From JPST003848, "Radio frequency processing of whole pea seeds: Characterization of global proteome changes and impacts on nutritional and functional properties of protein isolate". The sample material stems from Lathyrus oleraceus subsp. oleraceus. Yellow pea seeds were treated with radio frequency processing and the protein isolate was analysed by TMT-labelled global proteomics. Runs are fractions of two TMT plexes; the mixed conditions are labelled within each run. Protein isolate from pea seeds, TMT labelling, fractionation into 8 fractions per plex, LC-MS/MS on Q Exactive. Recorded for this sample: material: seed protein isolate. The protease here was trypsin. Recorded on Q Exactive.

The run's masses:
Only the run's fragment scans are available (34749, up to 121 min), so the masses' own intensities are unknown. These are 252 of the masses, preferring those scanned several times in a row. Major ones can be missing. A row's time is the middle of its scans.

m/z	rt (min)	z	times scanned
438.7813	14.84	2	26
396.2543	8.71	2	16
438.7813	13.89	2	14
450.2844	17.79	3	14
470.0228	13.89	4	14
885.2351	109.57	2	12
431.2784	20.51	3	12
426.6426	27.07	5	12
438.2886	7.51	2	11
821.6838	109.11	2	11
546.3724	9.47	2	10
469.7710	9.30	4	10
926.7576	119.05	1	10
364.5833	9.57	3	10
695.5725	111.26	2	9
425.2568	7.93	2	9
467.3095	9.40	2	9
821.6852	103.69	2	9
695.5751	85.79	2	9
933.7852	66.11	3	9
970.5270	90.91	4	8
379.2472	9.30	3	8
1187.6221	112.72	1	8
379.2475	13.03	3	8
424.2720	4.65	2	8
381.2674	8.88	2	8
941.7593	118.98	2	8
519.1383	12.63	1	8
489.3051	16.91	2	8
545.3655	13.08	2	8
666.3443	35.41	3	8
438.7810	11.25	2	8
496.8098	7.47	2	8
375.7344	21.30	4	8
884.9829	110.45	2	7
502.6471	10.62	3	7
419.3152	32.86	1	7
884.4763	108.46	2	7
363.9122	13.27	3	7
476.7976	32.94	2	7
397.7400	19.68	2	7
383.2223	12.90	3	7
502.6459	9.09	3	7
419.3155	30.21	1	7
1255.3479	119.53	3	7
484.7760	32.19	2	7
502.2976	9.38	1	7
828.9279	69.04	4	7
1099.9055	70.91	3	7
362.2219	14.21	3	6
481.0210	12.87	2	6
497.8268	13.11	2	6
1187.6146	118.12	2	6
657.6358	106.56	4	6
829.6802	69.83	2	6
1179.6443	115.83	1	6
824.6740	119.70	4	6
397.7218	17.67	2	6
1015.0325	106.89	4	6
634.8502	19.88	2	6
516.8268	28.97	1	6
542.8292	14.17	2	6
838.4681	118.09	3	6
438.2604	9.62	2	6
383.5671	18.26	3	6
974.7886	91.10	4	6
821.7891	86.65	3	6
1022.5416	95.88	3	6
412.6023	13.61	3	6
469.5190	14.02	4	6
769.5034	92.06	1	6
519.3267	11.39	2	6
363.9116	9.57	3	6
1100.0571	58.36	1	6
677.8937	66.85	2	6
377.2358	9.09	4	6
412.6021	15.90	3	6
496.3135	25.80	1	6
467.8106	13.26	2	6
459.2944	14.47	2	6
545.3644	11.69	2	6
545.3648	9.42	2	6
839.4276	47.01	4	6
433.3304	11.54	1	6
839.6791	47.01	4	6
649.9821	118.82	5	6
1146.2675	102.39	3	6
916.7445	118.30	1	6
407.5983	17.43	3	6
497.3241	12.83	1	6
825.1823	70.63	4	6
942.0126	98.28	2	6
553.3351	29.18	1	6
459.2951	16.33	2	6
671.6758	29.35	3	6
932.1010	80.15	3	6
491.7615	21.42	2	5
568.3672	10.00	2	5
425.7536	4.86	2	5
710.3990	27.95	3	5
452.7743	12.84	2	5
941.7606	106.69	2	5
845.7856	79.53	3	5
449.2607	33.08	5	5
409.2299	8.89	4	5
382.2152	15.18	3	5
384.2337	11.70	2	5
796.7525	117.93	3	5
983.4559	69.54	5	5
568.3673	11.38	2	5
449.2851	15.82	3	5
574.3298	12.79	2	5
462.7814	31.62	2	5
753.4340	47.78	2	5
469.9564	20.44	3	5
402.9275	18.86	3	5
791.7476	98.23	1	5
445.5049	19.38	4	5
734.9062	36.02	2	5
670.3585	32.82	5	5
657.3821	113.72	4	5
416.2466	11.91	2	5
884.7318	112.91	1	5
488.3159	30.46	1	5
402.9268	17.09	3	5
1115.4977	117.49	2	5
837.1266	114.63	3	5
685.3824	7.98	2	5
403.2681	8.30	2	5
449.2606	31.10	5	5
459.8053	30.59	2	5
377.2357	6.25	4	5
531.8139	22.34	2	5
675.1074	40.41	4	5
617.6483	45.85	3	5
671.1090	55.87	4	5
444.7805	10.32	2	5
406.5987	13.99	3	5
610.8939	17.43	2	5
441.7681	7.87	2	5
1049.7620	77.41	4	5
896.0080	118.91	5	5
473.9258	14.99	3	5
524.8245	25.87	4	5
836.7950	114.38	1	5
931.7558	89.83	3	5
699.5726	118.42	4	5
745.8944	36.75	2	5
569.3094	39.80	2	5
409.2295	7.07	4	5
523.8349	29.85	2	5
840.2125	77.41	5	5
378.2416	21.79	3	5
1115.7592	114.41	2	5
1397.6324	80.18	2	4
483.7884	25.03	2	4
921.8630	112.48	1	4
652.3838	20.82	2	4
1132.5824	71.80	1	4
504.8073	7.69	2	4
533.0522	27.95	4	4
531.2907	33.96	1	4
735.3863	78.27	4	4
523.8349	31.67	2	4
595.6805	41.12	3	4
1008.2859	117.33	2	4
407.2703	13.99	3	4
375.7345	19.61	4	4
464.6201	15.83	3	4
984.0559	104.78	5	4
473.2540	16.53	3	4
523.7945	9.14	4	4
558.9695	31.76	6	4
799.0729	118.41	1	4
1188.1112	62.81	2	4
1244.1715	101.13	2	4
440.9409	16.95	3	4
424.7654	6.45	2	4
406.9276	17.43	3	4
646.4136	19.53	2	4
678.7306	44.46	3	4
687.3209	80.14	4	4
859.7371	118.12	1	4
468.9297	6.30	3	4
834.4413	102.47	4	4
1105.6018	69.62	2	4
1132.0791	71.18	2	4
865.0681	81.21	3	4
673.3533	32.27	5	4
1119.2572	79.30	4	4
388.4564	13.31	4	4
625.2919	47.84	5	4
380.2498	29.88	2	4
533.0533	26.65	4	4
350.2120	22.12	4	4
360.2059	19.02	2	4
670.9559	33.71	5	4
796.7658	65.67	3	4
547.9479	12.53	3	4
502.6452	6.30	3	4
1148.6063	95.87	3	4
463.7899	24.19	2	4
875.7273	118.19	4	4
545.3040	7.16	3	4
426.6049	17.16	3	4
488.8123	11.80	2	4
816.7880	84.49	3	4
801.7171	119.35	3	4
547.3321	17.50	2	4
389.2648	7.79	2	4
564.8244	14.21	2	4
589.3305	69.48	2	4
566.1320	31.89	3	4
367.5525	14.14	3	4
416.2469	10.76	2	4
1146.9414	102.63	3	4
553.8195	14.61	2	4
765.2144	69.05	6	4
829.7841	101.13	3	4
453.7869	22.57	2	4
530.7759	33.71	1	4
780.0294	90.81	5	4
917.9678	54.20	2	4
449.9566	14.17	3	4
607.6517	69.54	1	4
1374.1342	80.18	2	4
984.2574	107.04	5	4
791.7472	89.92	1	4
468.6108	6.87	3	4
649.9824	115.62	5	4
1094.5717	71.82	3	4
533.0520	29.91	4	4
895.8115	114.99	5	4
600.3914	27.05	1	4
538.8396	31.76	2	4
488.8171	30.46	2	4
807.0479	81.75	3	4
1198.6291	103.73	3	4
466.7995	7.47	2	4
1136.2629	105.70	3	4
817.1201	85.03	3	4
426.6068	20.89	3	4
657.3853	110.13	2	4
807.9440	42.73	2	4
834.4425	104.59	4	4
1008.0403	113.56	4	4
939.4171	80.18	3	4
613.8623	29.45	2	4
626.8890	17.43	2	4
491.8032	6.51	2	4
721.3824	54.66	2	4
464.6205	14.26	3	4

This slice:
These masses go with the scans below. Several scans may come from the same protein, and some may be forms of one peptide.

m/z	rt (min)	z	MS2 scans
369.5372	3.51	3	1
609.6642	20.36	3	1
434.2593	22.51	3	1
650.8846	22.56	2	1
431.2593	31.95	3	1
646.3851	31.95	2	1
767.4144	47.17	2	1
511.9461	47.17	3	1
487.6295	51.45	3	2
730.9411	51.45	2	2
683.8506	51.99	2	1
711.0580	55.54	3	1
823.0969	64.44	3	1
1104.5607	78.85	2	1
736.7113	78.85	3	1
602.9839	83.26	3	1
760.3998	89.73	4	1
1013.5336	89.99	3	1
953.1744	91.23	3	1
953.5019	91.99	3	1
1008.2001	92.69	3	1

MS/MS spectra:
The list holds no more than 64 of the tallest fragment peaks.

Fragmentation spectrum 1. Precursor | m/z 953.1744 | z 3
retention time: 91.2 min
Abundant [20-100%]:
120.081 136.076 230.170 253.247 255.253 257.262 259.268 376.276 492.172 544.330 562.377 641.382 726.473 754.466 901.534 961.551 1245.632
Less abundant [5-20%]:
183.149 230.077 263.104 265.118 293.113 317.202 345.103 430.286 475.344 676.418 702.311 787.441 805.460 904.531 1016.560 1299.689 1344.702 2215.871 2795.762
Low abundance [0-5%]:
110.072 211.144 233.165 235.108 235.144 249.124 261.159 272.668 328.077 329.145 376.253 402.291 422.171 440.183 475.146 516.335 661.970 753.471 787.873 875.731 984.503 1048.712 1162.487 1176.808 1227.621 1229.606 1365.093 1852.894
Peak identities:
b3: 544.330
b5: 754.466
b9: 1245.632
y1: 376.276
a5: 726.473
y7: 961.551
immonium F: 120.081
tag ion: 230.170
b4: 641.382
immonium Y: 136.076
b6: 901.534
int FDND: 492.172
y3: 562.377
y5: 805.460
int YE: 293.113
y2: 475.344
y4: 676.418
b2: 430.286
b10: 1344.702
b7: 1016.560
int DND: 345.103
int FD: 263.104
b1: 317.202
y6: 904.531
int PI-CO: 183.149
int PIFDND: 702.311
int YE-CO: 265.118
int DN: 230.077
int IF: 261.159
a3: 516.335
b9-H2O: 1227.621
int PI: 211.144
int IF-CO: 233.165
int NDV: 329.145
int FD-CO: 235.108
a2: 402.291
int YEF-H2O: 422.171
int YEF: 440.183
Sequence: (+229.16)-SINPIFDNDVYEFLGVENSVK(+229.16)
Reliability: firm

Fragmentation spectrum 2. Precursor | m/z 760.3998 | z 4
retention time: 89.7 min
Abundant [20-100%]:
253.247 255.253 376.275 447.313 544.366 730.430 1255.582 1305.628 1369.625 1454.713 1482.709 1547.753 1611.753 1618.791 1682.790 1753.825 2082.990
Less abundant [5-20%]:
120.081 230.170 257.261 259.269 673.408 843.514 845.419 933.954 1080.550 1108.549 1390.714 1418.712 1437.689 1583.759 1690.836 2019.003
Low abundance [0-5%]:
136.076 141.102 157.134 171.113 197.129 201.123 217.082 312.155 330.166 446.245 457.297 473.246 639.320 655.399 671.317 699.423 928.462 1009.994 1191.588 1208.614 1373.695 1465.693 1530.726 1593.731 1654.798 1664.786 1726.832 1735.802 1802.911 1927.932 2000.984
Peak identities:
y3: 544.366
b12: 1682.790
b11: 1611.753
b9: 1369.625
b13: 1753.825
b11-CH4SO: 1547.753
y5: 730.430
b10: 1482.709
y1: 376.275
b12-CH4SO: 1618.791
b9-CH4SO: 1305.628
a10: 1454.713
b8: 1255.582
y2: 447.313
b16: 2082.990
tag ion: 230.170
b7: 1108.549
b10-CH4SO: 1418.712
a7: 1080.550
y4: 673.408
y6: 843.514
a11: 1583.759
b14(2+): 933.954
b11-H2O: 1593.731
b2: 446.245
immonium Y: 136.076
b8-CH4SO: 1191.588
int LTD-H2O: 312.155
b12-H2O: 1664.786
y4-H2O: 655.399
a12: 1654.798
b6(2+): 473.246
b13-H2O: 1735.802
b14-CH4SO: 1802.911
int TD: 217.082
int LTD: 330.166
int IG: 171.113
b6-NH3: 928.462
b10-NH3: 1465.693
Sequence: (+229.16)-TDREDVYM(+15.99)NIEAALTDLIGEPAK(+229.16)
Reliability: firm

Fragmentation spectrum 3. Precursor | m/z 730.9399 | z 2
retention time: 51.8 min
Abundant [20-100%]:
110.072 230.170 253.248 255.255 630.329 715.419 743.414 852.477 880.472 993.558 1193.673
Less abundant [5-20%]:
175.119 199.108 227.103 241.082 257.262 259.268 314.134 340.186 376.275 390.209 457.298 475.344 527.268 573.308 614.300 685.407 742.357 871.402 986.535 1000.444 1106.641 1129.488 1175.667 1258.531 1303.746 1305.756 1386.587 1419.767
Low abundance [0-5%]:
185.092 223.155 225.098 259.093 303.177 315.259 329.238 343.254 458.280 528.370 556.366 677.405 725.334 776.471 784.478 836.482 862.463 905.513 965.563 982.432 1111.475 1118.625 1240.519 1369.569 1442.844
Peak identities:
tag ion: 230.170
y2: 475.344
b7: 986.535
b4: 685.407
y1: 376.275
b2: 457.298
b1: 343.254
y8: 1118.625
y6: 905.513
a1: 315.259
b3: 556.366
y4: 677.405
y5: 776.471
b5: 784.478
a3: 528.370
Sequence: (+229.16)-LNVEVSDVK(+229.16)
Reliability: good
Probably co-isolated: (+229.16)-VEDGLHIISPELQEEEEQSHSQR, 4+, precursor 730.36. Ions: y1 175.119, y2 303.177, y3 390.209, b2 458.280, y4 527.268, b3 573.308, y5 614.300, b4 630.329, y6 742.357, b5 743.414, y7 871.402, b6 880.472, b7 993.558, y8 1000.444, b8 1106.641, y9 1129.488, b9 1193.673, y10 1258.531, y11 1386.587, b11 1419.767

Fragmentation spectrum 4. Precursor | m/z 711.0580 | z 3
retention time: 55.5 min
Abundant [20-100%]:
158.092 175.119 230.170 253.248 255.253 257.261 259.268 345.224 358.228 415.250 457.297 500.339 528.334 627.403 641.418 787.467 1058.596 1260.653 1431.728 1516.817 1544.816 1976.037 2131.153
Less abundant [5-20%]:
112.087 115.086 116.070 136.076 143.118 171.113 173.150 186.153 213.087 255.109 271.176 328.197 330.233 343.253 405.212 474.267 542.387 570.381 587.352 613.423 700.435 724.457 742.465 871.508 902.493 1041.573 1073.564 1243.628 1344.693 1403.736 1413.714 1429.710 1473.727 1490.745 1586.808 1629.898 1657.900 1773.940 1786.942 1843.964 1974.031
Peak identities:
b3: 528.334
y1: 175.119
precursor: 2131.153
y3: 345.224
tag ion: 230.170
y9: 1058.596
y7: 787.467
b2: 415.250
a12: 1516.817
b4: 641.418
b11: 1431.728
y1-NH3: 158.092
b12: 1544.816
b1: 358.228
a3: 500.339
y11: 1260.653
y8: 902.493
b10: 1344.693
a1: 330.233
y5: 587.352
b15: 1843.964
b14: 1786.942
y9-NH3: 1041.573
b13: 1657.900
a11: 1403.736
int GL-CO: 143.118
b5: 742.465
y4: 474.267
immonium R-NH3: 112.087
b5-H2O: 724.457
y3-NH3: 328.197
b8: 1073.564
a13: 1629.898
y16: 1773.940
y6: 700.435
b11-H2O: 1413.714
b6: 871.508
y13-NH3: 1473.727
a4: 613.423
y13: 1490.745
y2-NH3: 271.176
y11-NH3: 1243.628
y14-NH3: 1586.808
int GL: 171.113
Sequence: (+229.16)-QGLITESDRDSIIEGLR
Reliability: firm

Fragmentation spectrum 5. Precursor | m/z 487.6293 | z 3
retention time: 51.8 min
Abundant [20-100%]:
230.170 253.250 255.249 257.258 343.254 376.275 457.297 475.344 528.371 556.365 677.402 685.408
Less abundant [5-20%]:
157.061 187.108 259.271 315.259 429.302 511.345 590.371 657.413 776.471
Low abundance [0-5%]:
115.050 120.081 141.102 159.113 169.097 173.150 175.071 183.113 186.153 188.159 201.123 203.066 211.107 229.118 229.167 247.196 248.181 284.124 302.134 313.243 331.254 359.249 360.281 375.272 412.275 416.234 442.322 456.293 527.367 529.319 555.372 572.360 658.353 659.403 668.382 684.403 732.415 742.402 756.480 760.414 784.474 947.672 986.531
The same neutral mass as scan 3, in a different charge state and at about the same time. Shared peaks include that scan's b3, b4, b5, b7, y1, y2, y4 and y5.
Peak identities:
b2: 457.297
b4: 685.408
y1: 376.275
b3: 556.365
y2: 475.344
a3: 528.371
tag ion: 230.170
b1: 343.254
y4: 677.402
a4: 657.413
y3: 590.371
a1: 315.259
a2: 429.302
int VS: 187.108
y5: 776.471
b7: 986.531
int SD: 203.066
int SD-CO: 175.071
b5: 784.474
b4-NH3: 668.382
int VE-CO: 201.123
int VS-H2O: 169.097
y1-NH3: 359.249
int VS-CO: 159.113
int VE: 229.118
int VSD-H2O: 284.124
y3-H2O: 572.360
a5: 756.480
int VE-H2O: 211.107
int VSD: 302.134
Sequence: (+229.16)-LNVEVSDVK(+229.16)
Reliability: firm

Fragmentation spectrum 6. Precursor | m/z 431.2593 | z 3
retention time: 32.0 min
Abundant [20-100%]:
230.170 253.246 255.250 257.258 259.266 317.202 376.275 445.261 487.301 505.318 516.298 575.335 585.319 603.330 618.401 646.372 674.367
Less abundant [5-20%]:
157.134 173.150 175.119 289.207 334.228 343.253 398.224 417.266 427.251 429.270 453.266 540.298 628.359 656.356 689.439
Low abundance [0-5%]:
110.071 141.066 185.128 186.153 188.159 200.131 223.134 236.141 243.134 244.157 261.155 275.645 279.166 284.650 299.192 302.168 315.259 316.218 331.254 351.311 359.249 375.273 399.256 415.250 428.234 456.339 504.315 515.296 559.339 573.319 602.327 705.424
Peak identities:
y2: 505.318
b2: 445.261
y1: 376.275
b4: 603.330
b4-H2O: 585.319
b3: 516.298
tag ion: 230.170
b5: 674.367
b1: 317.202
y3: 618.401
a5: 646.372
a4: 575.335
a2: 417.266
b2-H2O: 427.251
int AL-CO: 157.134
b5-H2O: 656.356
y4: 689.439
a1: 289.207
y2-H2O(2+): 244.157
b2-NH3: 428.234
y1-NH3: 359.249
int AL: 185.128
y6-H2O(2+): 415.250
int LE: 243.134
Sequence: (+229.16)-SQASALEK(+229.16)
Reliability: firm

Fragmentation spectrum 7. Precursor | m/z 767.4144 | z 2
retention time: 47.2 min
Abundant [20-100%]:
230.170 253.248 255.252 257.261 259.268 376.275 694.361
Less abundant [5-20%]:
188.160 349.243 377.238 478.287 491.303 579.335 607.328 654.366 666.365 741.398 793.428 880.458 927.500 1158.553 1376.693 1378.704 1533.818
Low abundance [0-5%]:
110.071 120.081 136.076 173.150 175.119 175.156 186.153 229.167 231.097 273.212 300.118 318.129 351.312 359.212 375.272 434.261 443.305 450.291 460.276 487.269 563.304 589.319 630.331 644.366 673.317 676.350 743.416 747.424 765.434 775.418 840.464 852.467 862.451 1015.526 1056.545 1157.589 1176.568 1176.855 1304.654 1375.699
Peak identities:
tag ion: 230.170
y1: 376.275
b4: 694.361
precursor: 1533.818
b3: 607.328
b1: 377.238
y4: 741.398
a1: 349.243
b8: 1158.553
b2: 478.287
b5: 793.428
b6: 880.458
y6: 927.500
a3: 579.335
a4: 666.365
y2: 491.303
y3: 654.366
a5: 765.434
b6-H2O: 862.451
b4-H2O: 676.350
a2: 450.291
y5: 840.464
b5-H2O: 775.418
immonium F: 120.081
y8: 1157.589
y7: 1056.545
b3-H2O: 589.319
int TES-H2O: 300.118
immonium Y: 136.076
a6: 852.467
int TES: 318.129
b2-H2O: 460.276
Sequence: (+229.16)-FTESVSYDK(+229.16)
Reliability: firm

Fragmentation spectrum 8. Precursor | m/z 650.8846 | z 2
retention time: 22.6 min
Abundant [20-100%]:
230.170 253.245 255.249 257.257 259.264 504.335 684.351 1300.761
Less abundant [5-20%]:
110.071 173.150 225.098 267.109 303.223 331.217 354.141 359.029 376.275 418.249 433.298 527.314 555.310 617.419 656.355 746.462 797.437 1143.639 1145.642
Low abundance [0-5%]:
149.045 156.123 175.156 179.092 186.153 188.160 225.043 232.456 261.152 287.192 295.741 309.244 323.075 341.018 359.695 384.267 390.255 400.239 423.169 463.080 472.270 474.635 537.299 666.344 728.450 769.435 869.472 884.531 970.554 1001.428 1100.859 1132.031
Peak identities:
precursor: 1300.761
tag ion: 230.170
b4: 684.351
y3: 504.335
y4: 617.419
y2: 433.298
b2: 418.249
a4: 656.355
b3: 555.310
b1: 331.217
y5: 746.462
a3: 527.314
b5: 797.437
int SHE: 354.141
a1: 303.223
y1: 376.275
immonium H: 110.071
a2: 390.255
y7: 970.554
y5-H2O: 728.450
b4-H2O: 666.344
b3-H2O: 537.299
b2-H2O: 400.239
Sequence: (+229.16)-TSHEIAGK(+229.16)
Reliability: firm

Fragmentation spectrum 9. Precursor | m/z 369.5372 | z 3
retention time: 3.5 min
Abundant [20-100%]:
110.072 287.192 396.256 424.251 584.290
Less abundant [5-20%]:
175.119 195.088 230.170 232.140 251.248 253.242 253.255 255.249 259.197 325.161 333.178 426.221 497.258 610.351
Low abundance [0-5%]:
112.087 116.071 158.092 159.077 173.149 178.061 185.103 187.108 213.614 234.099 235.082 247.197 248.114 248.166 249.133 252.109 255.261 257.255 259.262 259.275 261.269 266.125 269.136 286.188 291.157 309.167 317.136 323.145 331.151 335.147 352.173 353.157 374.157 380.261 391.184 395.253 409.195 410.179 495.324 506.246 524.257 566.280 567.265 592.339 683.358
Peak identities:
a2: 396.256
b2: 424.251
b1: 287.192
immonium H: 110.072
y6: 584.290
y5: 497.258
int GH: 195.088
y4: 426.221
tag ion: 230.170
y7-H2O(2+): 333.178
y1: 175.119
b4: 610.351
y2: 232.140
a1: 259.197
y3(2+): 185.103
int SAGH: 353.157
y3-NH3: 352.173
y4-NH3: 409.195
y1-NH3: 158.092
b4-H2O: 592.339
int AGH: 266.125
y6-NH3: 567.265
immonium R-NH3: 112.087
int GHG: 252.109
y6-H2O: 566.280
y4(2+): 213.614
y7: 683.358
int AGHG: 323.145
y5(2+): 249.133
int SA: 159.077
int VS: 187.108
a3: 495.324
Sequence: (+229.16)-GHVSAGHGR
Reliability: good

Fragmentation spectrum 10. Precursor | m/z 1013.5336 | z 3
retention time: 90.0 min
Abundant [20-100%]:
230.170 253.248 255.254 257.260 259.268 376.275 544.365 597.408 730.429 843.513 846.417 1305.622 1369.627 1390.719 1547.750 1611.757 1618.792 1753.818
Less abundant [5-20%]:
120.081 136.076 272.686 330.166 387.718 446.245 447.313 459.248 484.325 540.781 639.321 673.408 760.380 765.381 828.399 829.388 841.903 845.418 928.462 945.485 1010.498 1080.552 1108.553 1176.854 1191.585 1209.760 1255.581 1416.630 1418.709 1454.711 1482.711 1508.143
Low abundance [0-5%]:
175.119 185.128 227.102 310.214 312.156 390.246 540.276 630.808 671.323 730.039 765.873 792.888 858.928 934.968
Same neutral mass as scan 2, at another charge and at about the same time. Recurring here: scan 2's b11, b13, y1, y2, y3, y4, y5 and y6.
Peak identities:
y3: 544.365
b9-CH4SO: 1305.622
b11-CH4SO: 1547.750
b5: 846.417
b9: 1369.627
b11: 1611.757
y1: 376.275
y5: 730.429
tag ion: 230.170
b12-CH4SO: 1618.792
b13: 1753.818
y6: 843.513
b10-CH4SO: 1418.709
y2: 447.313
b8-CH4SO: 1191.585
a10: 1454.711
b10: 1482.711
b8: 1255.581
b2: 446.245
b5-NH3: 829.388
immonium Y: 136.076
int LTD: 330.166
b12(2+): 841.903
y4: 673.408
a7: 1080.552
y3(2+): 272.686
b6-NH3: 928.462
b6: 945.485
b7: 1108.553
b5-H2O: 828.399
int AL: 185.128
int EP: 227.102
int LTD-H2O: 312.156
Sequence: (+229.16)-TDREDVYM(+15.99)NIEAALTDLIGEPAK(+229.16)
Reliability: firm

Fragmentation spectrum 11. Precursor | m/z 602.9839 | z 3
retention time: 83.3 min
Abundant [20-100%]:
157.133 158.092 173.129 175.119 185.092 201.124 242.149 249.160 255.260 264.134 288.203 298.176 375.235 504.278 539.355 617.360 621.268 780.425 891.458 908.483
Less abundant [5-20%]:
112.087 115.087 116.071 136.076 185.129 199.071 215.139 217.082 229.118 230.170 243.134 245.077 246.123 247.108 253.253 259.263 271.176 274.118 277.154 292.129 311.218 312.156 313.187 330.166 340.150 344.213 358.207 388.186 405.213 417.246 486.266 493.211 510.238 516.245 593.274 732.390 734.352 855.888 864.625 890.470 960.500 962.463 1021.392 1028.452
Peak identities:
y1: 175.119
b3: 621.268
y2: 288.203
y1-NH3: 158.092
tag ion: 230.170
y2-NH3: 271.176
a3: 593.274
b1: 344.213
b2: 493.211
y3: 417.246
b4: 734.352
y6: 732.390
b6: 962.463
y8: 960.500
immonium R-NH3: 112.087
Sequence: [+229.1629]-NC[+45.9877]QLLDLSLDELR
Reliability: good

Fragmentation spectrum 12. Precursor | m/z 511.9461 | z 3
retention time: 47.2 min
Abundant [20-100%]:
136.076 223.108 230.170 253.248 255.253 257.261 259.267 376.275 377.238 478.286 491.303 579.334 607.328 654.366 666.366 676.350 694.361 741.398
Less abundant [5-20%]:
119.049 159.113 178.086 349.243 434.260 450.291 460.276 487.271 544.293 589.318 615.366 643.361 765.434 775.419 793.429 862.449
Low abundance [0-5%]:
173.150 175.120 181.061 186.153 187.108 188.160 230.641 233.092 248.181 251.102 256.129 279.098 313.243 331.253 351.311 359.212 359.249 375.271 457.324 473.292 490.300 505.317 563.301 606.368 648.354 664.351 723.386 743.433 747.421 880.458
The same neutral mass as scan 7, at another charge and at about the same time. Shared peaks include that scan's b3, b4, b5, b6, y1, y2, y3 and y4.
Peak identities:
y1: 376.275
y2: 491.303
b3: 607.328
b4: 694.361
immonium Y: 136.076
tag ion: 230.170
b4-H2O: 676.350
int SY-CO: 223.108
b2: 478.286
b1: 377.238
a4: 666.366
y3: 654.366
y4: 741.398
a3: 579.334
a1: 349.243
b6-H2O: 862.449
a5: 765.434
b5: 793.429
b2-H2O: 460.276
a2: 450.291
b3-H2O: 589.318
int SV-CO: 159.113
b5-H2O: 775.419
int SY: 251.102
y4-H2O: 723.386
int SV: 187.108
b6: 880.458
int SY-H2O: 233.092
y1-NH3: 359.249
y2-H2O: 473.292
int YD: 279.098
Sequence: (+229.16)-FTESVSYDK(+229.16)
Reliability: firm

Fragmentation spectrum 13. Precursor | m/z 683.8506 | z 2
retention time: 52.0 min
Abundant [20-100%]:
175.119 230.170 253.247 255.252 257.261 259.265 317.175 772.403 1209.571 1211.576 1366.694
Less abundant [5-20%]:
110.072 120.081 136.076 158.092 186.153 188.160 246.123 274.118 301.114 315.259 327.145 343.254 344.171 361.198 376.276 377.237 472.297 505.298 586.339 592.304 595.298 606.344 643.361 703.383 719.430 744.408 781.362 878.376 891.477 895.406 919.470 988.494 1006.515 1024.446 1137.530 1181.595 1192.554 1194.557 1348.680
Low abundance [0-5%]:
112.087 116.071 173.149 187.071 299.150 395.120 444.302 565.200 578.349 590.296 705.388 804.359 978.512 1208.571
Peak identities:
tag ion: 230.170
b5: 772.403
precursor: 1366.694
y1: 175.119
a1: 315.259
y8: 1024.446
a5: 744.408
immonium F: 120.081
y7: 895.406
b4: 643.361
b1: 343.254
b2: 472.297
y4: 595.298
y2-NH3: 344.171
b6: 919.470
y1-NH3: 158.092
b3: 586.339
int ENG: 301.114
b7-H2O: 988.494
y6: 781.362
y2: 361.198
a6: 891.477
y7-NH3: 878.376
immonium R-NH3: 112.087
a2: 444.302
Sequence: (+229.16)-IENGEFSWR
Reliability: firm

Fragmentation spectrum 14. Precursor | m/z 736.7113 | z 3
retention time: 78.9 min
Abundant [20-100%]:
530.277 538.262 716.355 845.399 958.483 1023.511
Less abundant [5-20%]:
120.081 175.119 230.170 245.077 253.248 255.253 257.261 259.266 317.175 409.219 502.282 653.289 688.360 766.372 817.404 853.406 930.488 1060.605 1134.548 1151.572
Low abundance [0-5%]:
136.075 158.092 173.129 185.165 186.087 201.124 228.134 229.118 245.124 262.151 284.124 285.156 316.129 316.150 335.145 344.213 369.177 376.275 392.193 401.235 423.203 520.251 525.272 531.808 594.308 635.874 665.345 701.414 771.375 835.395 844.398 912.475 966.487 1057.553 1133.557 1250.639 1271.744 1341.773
Peak identities:
b5: 845.399
b3: 530.277
b4: 716.355
y4: 538.262
b6: 958.483
y9: 1023.511
a5: 817.404
y7: 853.406
tag ion: 230.170
a4: 688.360
y1: 175.119
y5: 653.289
immonium F: 120.081
y3: 409.219
y10-NH3: 1134.548
a3: 502.282
a6: 930.488
y6: 766.372
y10: 1151.572
int DE: 245.077
int VQ: 228.134
y8: 966.487
b2: 401.235
y2-NH3: 245.124
b1: 344.213
int LS-CO: 173.129
b7: 1057.553
int LS: 201.124
int QG: 186.087
y1-NH3: 158.092
y10-H2O: 1133.557
y11: 1250.639
y3-NH3: 392.193
y2: 262.151
int SID: 316.150
y4-H2O: 520.251
int VQG: 285.156
int EW: 316.129
y7-H2O: 835.395
int ID: 229.118
Sequence: (+229.16)-NGEWEIVQGLSIDEFSR
Reliability: firm

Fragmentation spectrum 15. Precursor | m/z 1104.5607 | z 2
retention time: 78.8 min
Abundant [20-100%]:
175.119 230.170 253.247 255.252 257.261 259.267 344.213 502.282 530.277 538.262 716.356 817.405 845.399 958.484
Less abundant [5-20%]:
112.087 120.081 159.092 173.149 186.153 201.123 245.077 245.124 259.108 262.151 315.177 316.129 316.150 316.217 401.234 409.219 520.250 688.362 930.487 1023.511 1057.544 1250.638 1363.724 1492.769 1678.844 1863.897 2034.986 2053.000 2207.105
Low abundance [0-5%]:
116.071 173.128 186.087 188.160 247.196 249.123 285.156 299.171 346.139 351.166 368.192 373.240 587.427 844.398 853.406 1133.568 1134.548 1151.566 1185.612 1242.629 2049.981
Same neutral mass as scan 14, at another charge and at about the same time. Shared peaks include scan 14's y1, y2, y3, y4, y7, y9, y10 and y11.
Peak identities:
b5: 845.399
y4: 538.262
tag ion: 230.170
b3: 530.277
b6: 958.484
a3: 502.282
b4: 716.356
y1: 175.119
b1: 344.213
a5: 817.405
a4: 688.362
y3: 409.219
b2: 401.234
y9: 1023.511
y14: 1678.844
y13: 1492.769
y12: 1363.724
y2-NH3: 245.124
b7: 1057.544
a1: 316.217
immonium F: 120.081
immonium W: 159.092
int SID: 316.150
y11: 1250.638
int EW: 316.129
int DE: 245.077
a6: 930.487
y4-H2O: 520.250
immonium R-NH3: 112.087
y2: 262.151
int LS: 201.123
int VQG: 285.156
y7: 853.406
int LS-CO: 173.128
b8: 1185.612
int QG: 186.087
y10: 1151.566
y10-NH3: 1134.548
b9: 1242.629
y10-H2O: 1133.568
a2: 373.240
int QGL: 299.171
Sequence: (+229.16)-NGEWEIVQGLSIDEFSR
Reliability: firm

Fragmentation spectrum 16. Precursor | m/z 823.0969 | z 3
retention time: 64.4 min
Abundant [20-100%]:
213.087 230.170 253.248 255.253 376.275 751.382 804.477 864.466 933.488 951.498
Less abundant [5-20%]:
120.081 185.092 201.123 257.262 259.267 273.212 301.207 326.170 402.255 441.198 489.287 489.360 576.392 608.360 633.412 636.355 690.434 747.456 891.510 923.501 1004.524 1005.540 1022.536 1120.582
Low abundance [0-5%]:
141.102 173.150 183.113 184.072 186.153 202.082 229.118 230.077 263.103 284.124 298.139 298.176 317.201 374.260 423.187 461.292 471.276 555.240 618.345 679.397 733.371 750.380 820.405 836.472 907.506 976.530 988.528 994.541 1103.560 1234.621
Peak identities:
b5: 751.382
y1: 376.275
int PD: 213.087
b7: 951.498
tag ion: 230.170
b7-H2O: 933.488
y7: 804.477
b6: 864.466
int PDLD: 441.198
b3: 489.287
y6: 747.456
y2: 489.360
y5: 690.434
y4: 633.412
y8: 891.510
b4: 636.355
b1: 301.207
b8: 1022.536
b2: 402.255
y3: 576.392
int PD-CO: 185.092
b8-H2O: 1004.524
int PDL: 326.170
a7: 923.501
a4: 608.360
immonium F: 120.081
int LS: 201.123
a1: 273.212
y10: 1120.582
a8: 994.541
b3-H2O: 471.276
int NS: 202.082
int DL: 229.118
b10: 1234.621
y9-NH3: 988.528
int APD: 284.124
int LS-H2O: 183.113
a2: 374.260
a3: 461.292
b4-H2O: 618.345
y14-NH3(2+): 750.380
a6: 836.472
b5-H2O: 733.371
int PDLDN: 555.240
int DN: 230.077
int NS-H2O: 184.072
y10-NH3: 1103.560
int FD: 263.103
Sequence: (+229.16)-ATSFDLSAPDLDNSGGGGSIK(+229.16)
Reliability: firm

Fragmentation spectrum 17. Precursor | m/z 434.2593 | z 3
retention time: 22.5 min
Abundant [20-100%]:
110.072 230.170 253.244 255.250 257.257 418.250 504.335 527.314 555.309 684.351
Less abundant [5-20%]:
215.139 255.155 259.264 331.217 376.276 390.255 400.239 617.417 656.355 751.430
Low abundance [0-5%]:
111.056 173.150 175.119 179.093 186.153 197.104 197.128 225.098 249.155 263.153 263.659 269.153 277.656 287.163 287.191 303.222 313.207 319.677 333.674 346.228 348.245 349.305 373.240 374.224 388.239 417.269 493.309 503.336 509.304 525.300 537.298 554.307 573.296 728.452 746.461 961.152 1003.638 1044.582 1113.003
The same neutral mass as scan 8, at another charge and at about the same time. The peaks in common include scan 8's b1, b2, b3, b4, y1, y3, y4 and y5.
Peak identities:
a3: 527.314
b3: 555.309
b2: 418.250
y3: 504.335
immonium H: 110.072
b4: 684.351
tag ion: 230.170
b1: 331.217
y4: 617.417
b2-H2O: 400.239
y1: 376.276
a2: 390.255
a4: 656.355
a1: 303.222
b3-H2O: 537.298
b3-H2O(2+): 269.153
b4-H2O(2+): 333.674
int SH-CO: 197.104
y5: 746.461
y5-H2O: 728.452
int SH: 225.098
Sequence: (+229.16)-TSHEIAGK(+229.16)
Reliability: firm

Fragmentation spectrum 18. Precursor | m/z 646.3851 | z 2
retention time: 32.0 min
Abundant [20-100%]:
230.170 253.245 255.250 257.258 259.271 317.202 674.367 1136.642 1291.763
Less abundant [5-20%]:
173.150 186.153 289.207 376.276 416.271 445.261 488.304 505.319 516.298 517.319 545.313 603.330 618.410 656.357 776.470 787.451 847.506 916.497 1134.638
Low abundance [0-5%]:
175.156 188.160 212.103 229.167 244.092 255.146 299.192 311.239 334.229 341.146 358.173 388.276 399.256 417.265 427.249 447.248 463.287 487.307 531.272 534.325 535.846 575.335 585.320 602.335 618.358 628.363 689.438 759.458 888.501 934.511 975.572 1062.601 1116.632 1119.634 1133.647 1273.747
The same neutral mass as scan 6, in a different charge state and at about the same time. The peaks in common include scan 6's b1, b2, b3, b4, b5, y1, y2 and y4.
Peak identities:
precursor: 1291.763
tag ion: 230.170
b5: 674.367
b1: 317.202
y1: 376.276
b2: 445.261
b4: 603.330
b6: 787.451
b3: 516.298
y2: 505.319
y5: 776.470
b7: 916.497
y6: 847.506
a1: 289.207
a3: 488.304
b5-H2O: 656.357
y4: 689.438
a2: 417.265
a4: 575.335
y7: 975.572
a6: 759.458
b4-H2O: 585.320
b2-H2O: 427.249
a7: 888.501
y2-H2O: 487.307
int QASA: 358.173
Sequence: (+229.16)-SQASALEK(+229.16)
Reliability: firm

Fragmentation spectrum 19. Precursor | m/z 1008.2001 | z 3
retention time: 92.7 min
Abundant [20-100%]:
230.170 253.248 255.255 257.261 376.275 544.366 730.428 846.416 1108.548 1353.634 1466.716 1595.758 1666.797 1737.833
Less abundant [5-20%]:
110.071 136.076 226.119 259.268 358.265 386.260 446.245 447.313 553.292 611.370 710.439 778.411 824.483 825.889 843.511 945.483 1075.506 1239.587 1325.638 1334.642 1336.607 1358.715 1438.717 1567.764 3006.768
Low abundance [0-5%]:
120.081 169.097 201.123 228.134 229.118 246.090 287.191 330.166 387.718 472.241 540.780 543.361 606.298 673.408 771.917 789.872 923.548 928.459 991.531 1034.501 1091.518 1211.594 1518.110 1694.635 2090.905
Compared with scan 2, this peptide measures about 15.99 Da lighter. Shared peaks include that scan's b2, b7, y1, y2, y3, y4, y5 and y6. Shifted by that mass: scan 2's b8 to 1239.587, b9 to 1353.634, b10 to 1466.716, b11 to 1595.758, b12 to 1666.797.
Peak identities:
b9: 1353.634
b11: 1595.758
y3: 544.366
b12: 1666.797
y1: 376.275
b5: 846.416
y5: 730.428
b10: 1466.716
tag ion: 230.170
b13: 1737.833
b7: 1108.548
b8: 1239.587
a9: 1325.638
a11: 1567.764
y6: 843.511
a10: 1438.717
b6: 945.483
b9-NH3: 1336.607
y1-H2O: 358.265
y2: 447.313
immonium Y: 136.076
b2: 446.245
a8: 1211.594
int LTD: 330.166
b6-NH3: 928.459
y4: 673.408
int NI: 228.134
int DL-CO: 201.123
int MN: 246.090
b7-NH3: 1091.518
b11-NH3(2+): 789.872
int DL: 229.118
int PA: 169.097
Sequence: (+229.16)-TDREDVYMNIEAALTDLIGEPAK(+229.16)
Reliability: firm

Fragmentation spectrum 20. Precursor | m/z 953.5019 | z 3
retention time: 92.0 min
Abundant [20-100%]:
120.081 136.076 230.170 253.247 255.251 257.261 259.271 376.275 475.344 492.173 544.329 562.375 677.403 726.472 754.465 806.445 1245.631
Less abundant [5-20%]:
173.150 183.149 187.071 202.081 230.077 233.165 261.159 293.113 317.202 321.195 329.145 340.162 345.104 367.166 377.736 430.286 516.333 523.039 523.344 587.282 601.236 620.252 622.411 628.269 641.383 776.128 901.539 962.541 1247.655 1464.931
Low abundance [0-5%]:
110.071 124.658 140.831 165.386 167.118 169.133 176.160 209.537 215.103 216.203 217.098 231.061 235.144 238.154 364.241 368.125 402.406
Relative to scan 1, this peptide measures about 0.98 Da heavier. The peaks in common include that scan's b3, b4, b5, b6, b9, y1, y2 and y3. Shifted by that mass: scan 1's y4 to 677.403, y5 to 806.445, y7 to 962.541.
Peak identities:
b3: 544.329
b5: 754.465
y3: 562.375
b9: 1245.631
y1: 376.275
tag ion: 230.170
immonium F: 120.081
immonium Y: 136.076
int FDND: 492.173
a5: 726.472
y2: 475.344
y5: 806.445
y4: 677.403
y7: 962.541
b2: 430.286
b6: 901.539
b1: 317.202
a3: 516.333
int DND: 345.104
int IF: 261.159
b4: 641.383
int YE: 293.113
int IF-CO: 233.165
int NDV: 329.145
int PIFDN: 587.282
int DN-CO: 202.081
int DN: 230.077
int DV: 215.103
Sequence: (+229.16)-SINPIFDNDVYEFLGVEN(+0.98)SVK(+229.16)
Reliability: firm

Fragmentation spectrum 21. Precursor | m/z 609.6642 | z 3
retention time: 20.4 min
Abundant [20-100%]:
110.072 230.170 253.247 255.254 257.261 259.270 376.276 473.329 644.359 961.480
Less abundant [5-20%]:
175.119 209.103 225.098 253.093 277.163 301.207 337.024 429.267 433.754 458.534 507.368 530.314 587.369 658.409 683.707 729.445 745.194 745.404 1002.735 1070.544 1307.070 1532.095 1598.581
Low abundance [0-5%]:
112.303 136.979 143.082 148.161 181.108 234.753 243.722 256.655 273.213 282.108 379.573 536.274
Peak identities:
immonium H: 110.072
y2: 473.329
b7: 961.480
tag ion: 230.170
y1: 376.276
b4: 644.359
b2: 429.267
b1: 301.207
y4: 658.409
b3: 530.314
b5: 745.404
y5: 729.445
int DH-CO: 225.098
y3: 587.369
int HA: 209.103
y6(2+): 433.754
int DH: 253.093
a1: 273.213
int HA-CO: 181.108
int AA: 143.082
Sequence: (+229.16)-AQTNTTDHAANPK(+229.16)
Reliability: firm

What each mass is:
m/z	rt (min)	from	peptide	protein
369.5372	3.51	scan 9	(+229.16)-GHVSAGHGR	60S ribosomal protein L27a-3 (A0A9D5ATY2)
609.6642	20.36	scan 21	(+229.16)-AQTNTTDHAANPK(+229.16)	argininosuccinate lyase (A0A9D5AG87)
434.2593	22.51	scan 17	(+229.16)-TSHEIAGK(+229.16)	argininosuccinate lyase (A0A9D5AG87)
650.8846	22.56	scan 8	(+229.16)-TSHEIAGK(+229.16)	argininosuccinate lyase (A0A9D5AG87)
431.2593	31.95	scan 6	(+229.16)-SQASALEK(+229.16)	Malate dehydrogenase (A0A9D5A7Y5)
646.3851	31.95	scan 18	(+229.16)-SQASALEK(+229.16)	Malate dehydrogenase (A0A9D5A7Y5)
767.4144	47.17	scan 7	(+229.16)-FTESVSYDK(+229.16)	argininosuccinate lyase (A0A9D5AG87)
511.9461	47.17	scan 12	(+229.16)-FTESVSYDK(+229.16)	argininosuccinate lyase (A0A9D5AG87)
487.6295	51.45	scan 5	(+229.16)-LNVEVSDVK(+229.16)	Malate dehydrogenase (A0A9D5A7Y5)
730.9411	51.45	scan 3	(+229.16)-LNVEVSDVK(+229.16)	Malate dehydrogenase (A0A9D5A7Y5)
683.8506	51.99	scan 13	(+229.16)-IENGEFSWR	argininosuccinate lyase (A0A9D5AG87)
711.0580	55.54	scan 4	(+229.16)-QGLITESDRDSIIEGLR	argininosuccinate lyase (A0A9D5AG87)
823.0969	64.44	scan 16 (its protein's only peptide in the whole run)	(+229.16)-ATSFDLSAPDLDNSGGGGSIK(+229.16)	Protein FATTY ACID EXPORT 2, chloroplastic (A0A9D5AQ56) (rests on one peptide)
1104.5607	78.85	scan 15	(+229.16)-NGEWEIVQGLSIDEFSR	Malate dehydrogenase (A0A9D5A7Y5)
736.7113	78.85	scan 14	(+229.16)-NGEWEIVQGLSIDEFSR	Malate dehydrogenase (A0A9D5A7Y5)
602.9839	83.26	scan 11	[+229.1629]-NC[+45.9877]QLLDLSLDELR	argininosuccinate lyase (A0A9D5AG87)
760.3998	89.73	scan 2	(+229.16)-TDREDVYM(+15.99)NIEAALTDLIGEPAK(+229.16)	argininosuccinate lyase (A0A9D5AG87)
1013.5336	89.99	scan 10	(+229.16)-TDREDVYM(+15.99)NIEAALTDLIGEPAK(+229.16)	argininosuccinate lyase (A0A9D5AG87)
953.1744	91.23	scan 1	(+229.16)-SINPIFDNDVYEFLGVENSVK(+229.16)	argininosuccinate lyase (A0A9D5AG87)
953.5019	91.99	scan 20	(+229.16)-SINPIFDNDVYEFLGVEN(+0.98)SVK(+229.16)	argininosuccinate lyase (A0A9D5AG87)
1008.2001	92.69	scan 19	(+229.16)-TDREDVYMNIEAALTDLIGEPAK(+229.16)	argininosuccinate lyase (A0A9D5AG87)

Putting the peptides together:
- Scans 1, 2, 4, 7, 8, 10, 11, 12, 13, 17, 19, 20 and 21: 8 peptides of argininosuccinate lyase (KIW84_051596, A0A9D5AG87). These scans cover residues 62-74, 94-102, 122-138, 144-175, 457-464 and 473-506 of its 533 residues.
- Scans 3, 5, 6, 14, 15 and 18: 3 peptides of Malate dehydrogenase (KIW84_063608, A0A9D5A7Y5). These scans cover residues 112-119, 172-180 and 294-310 of its 332 residues.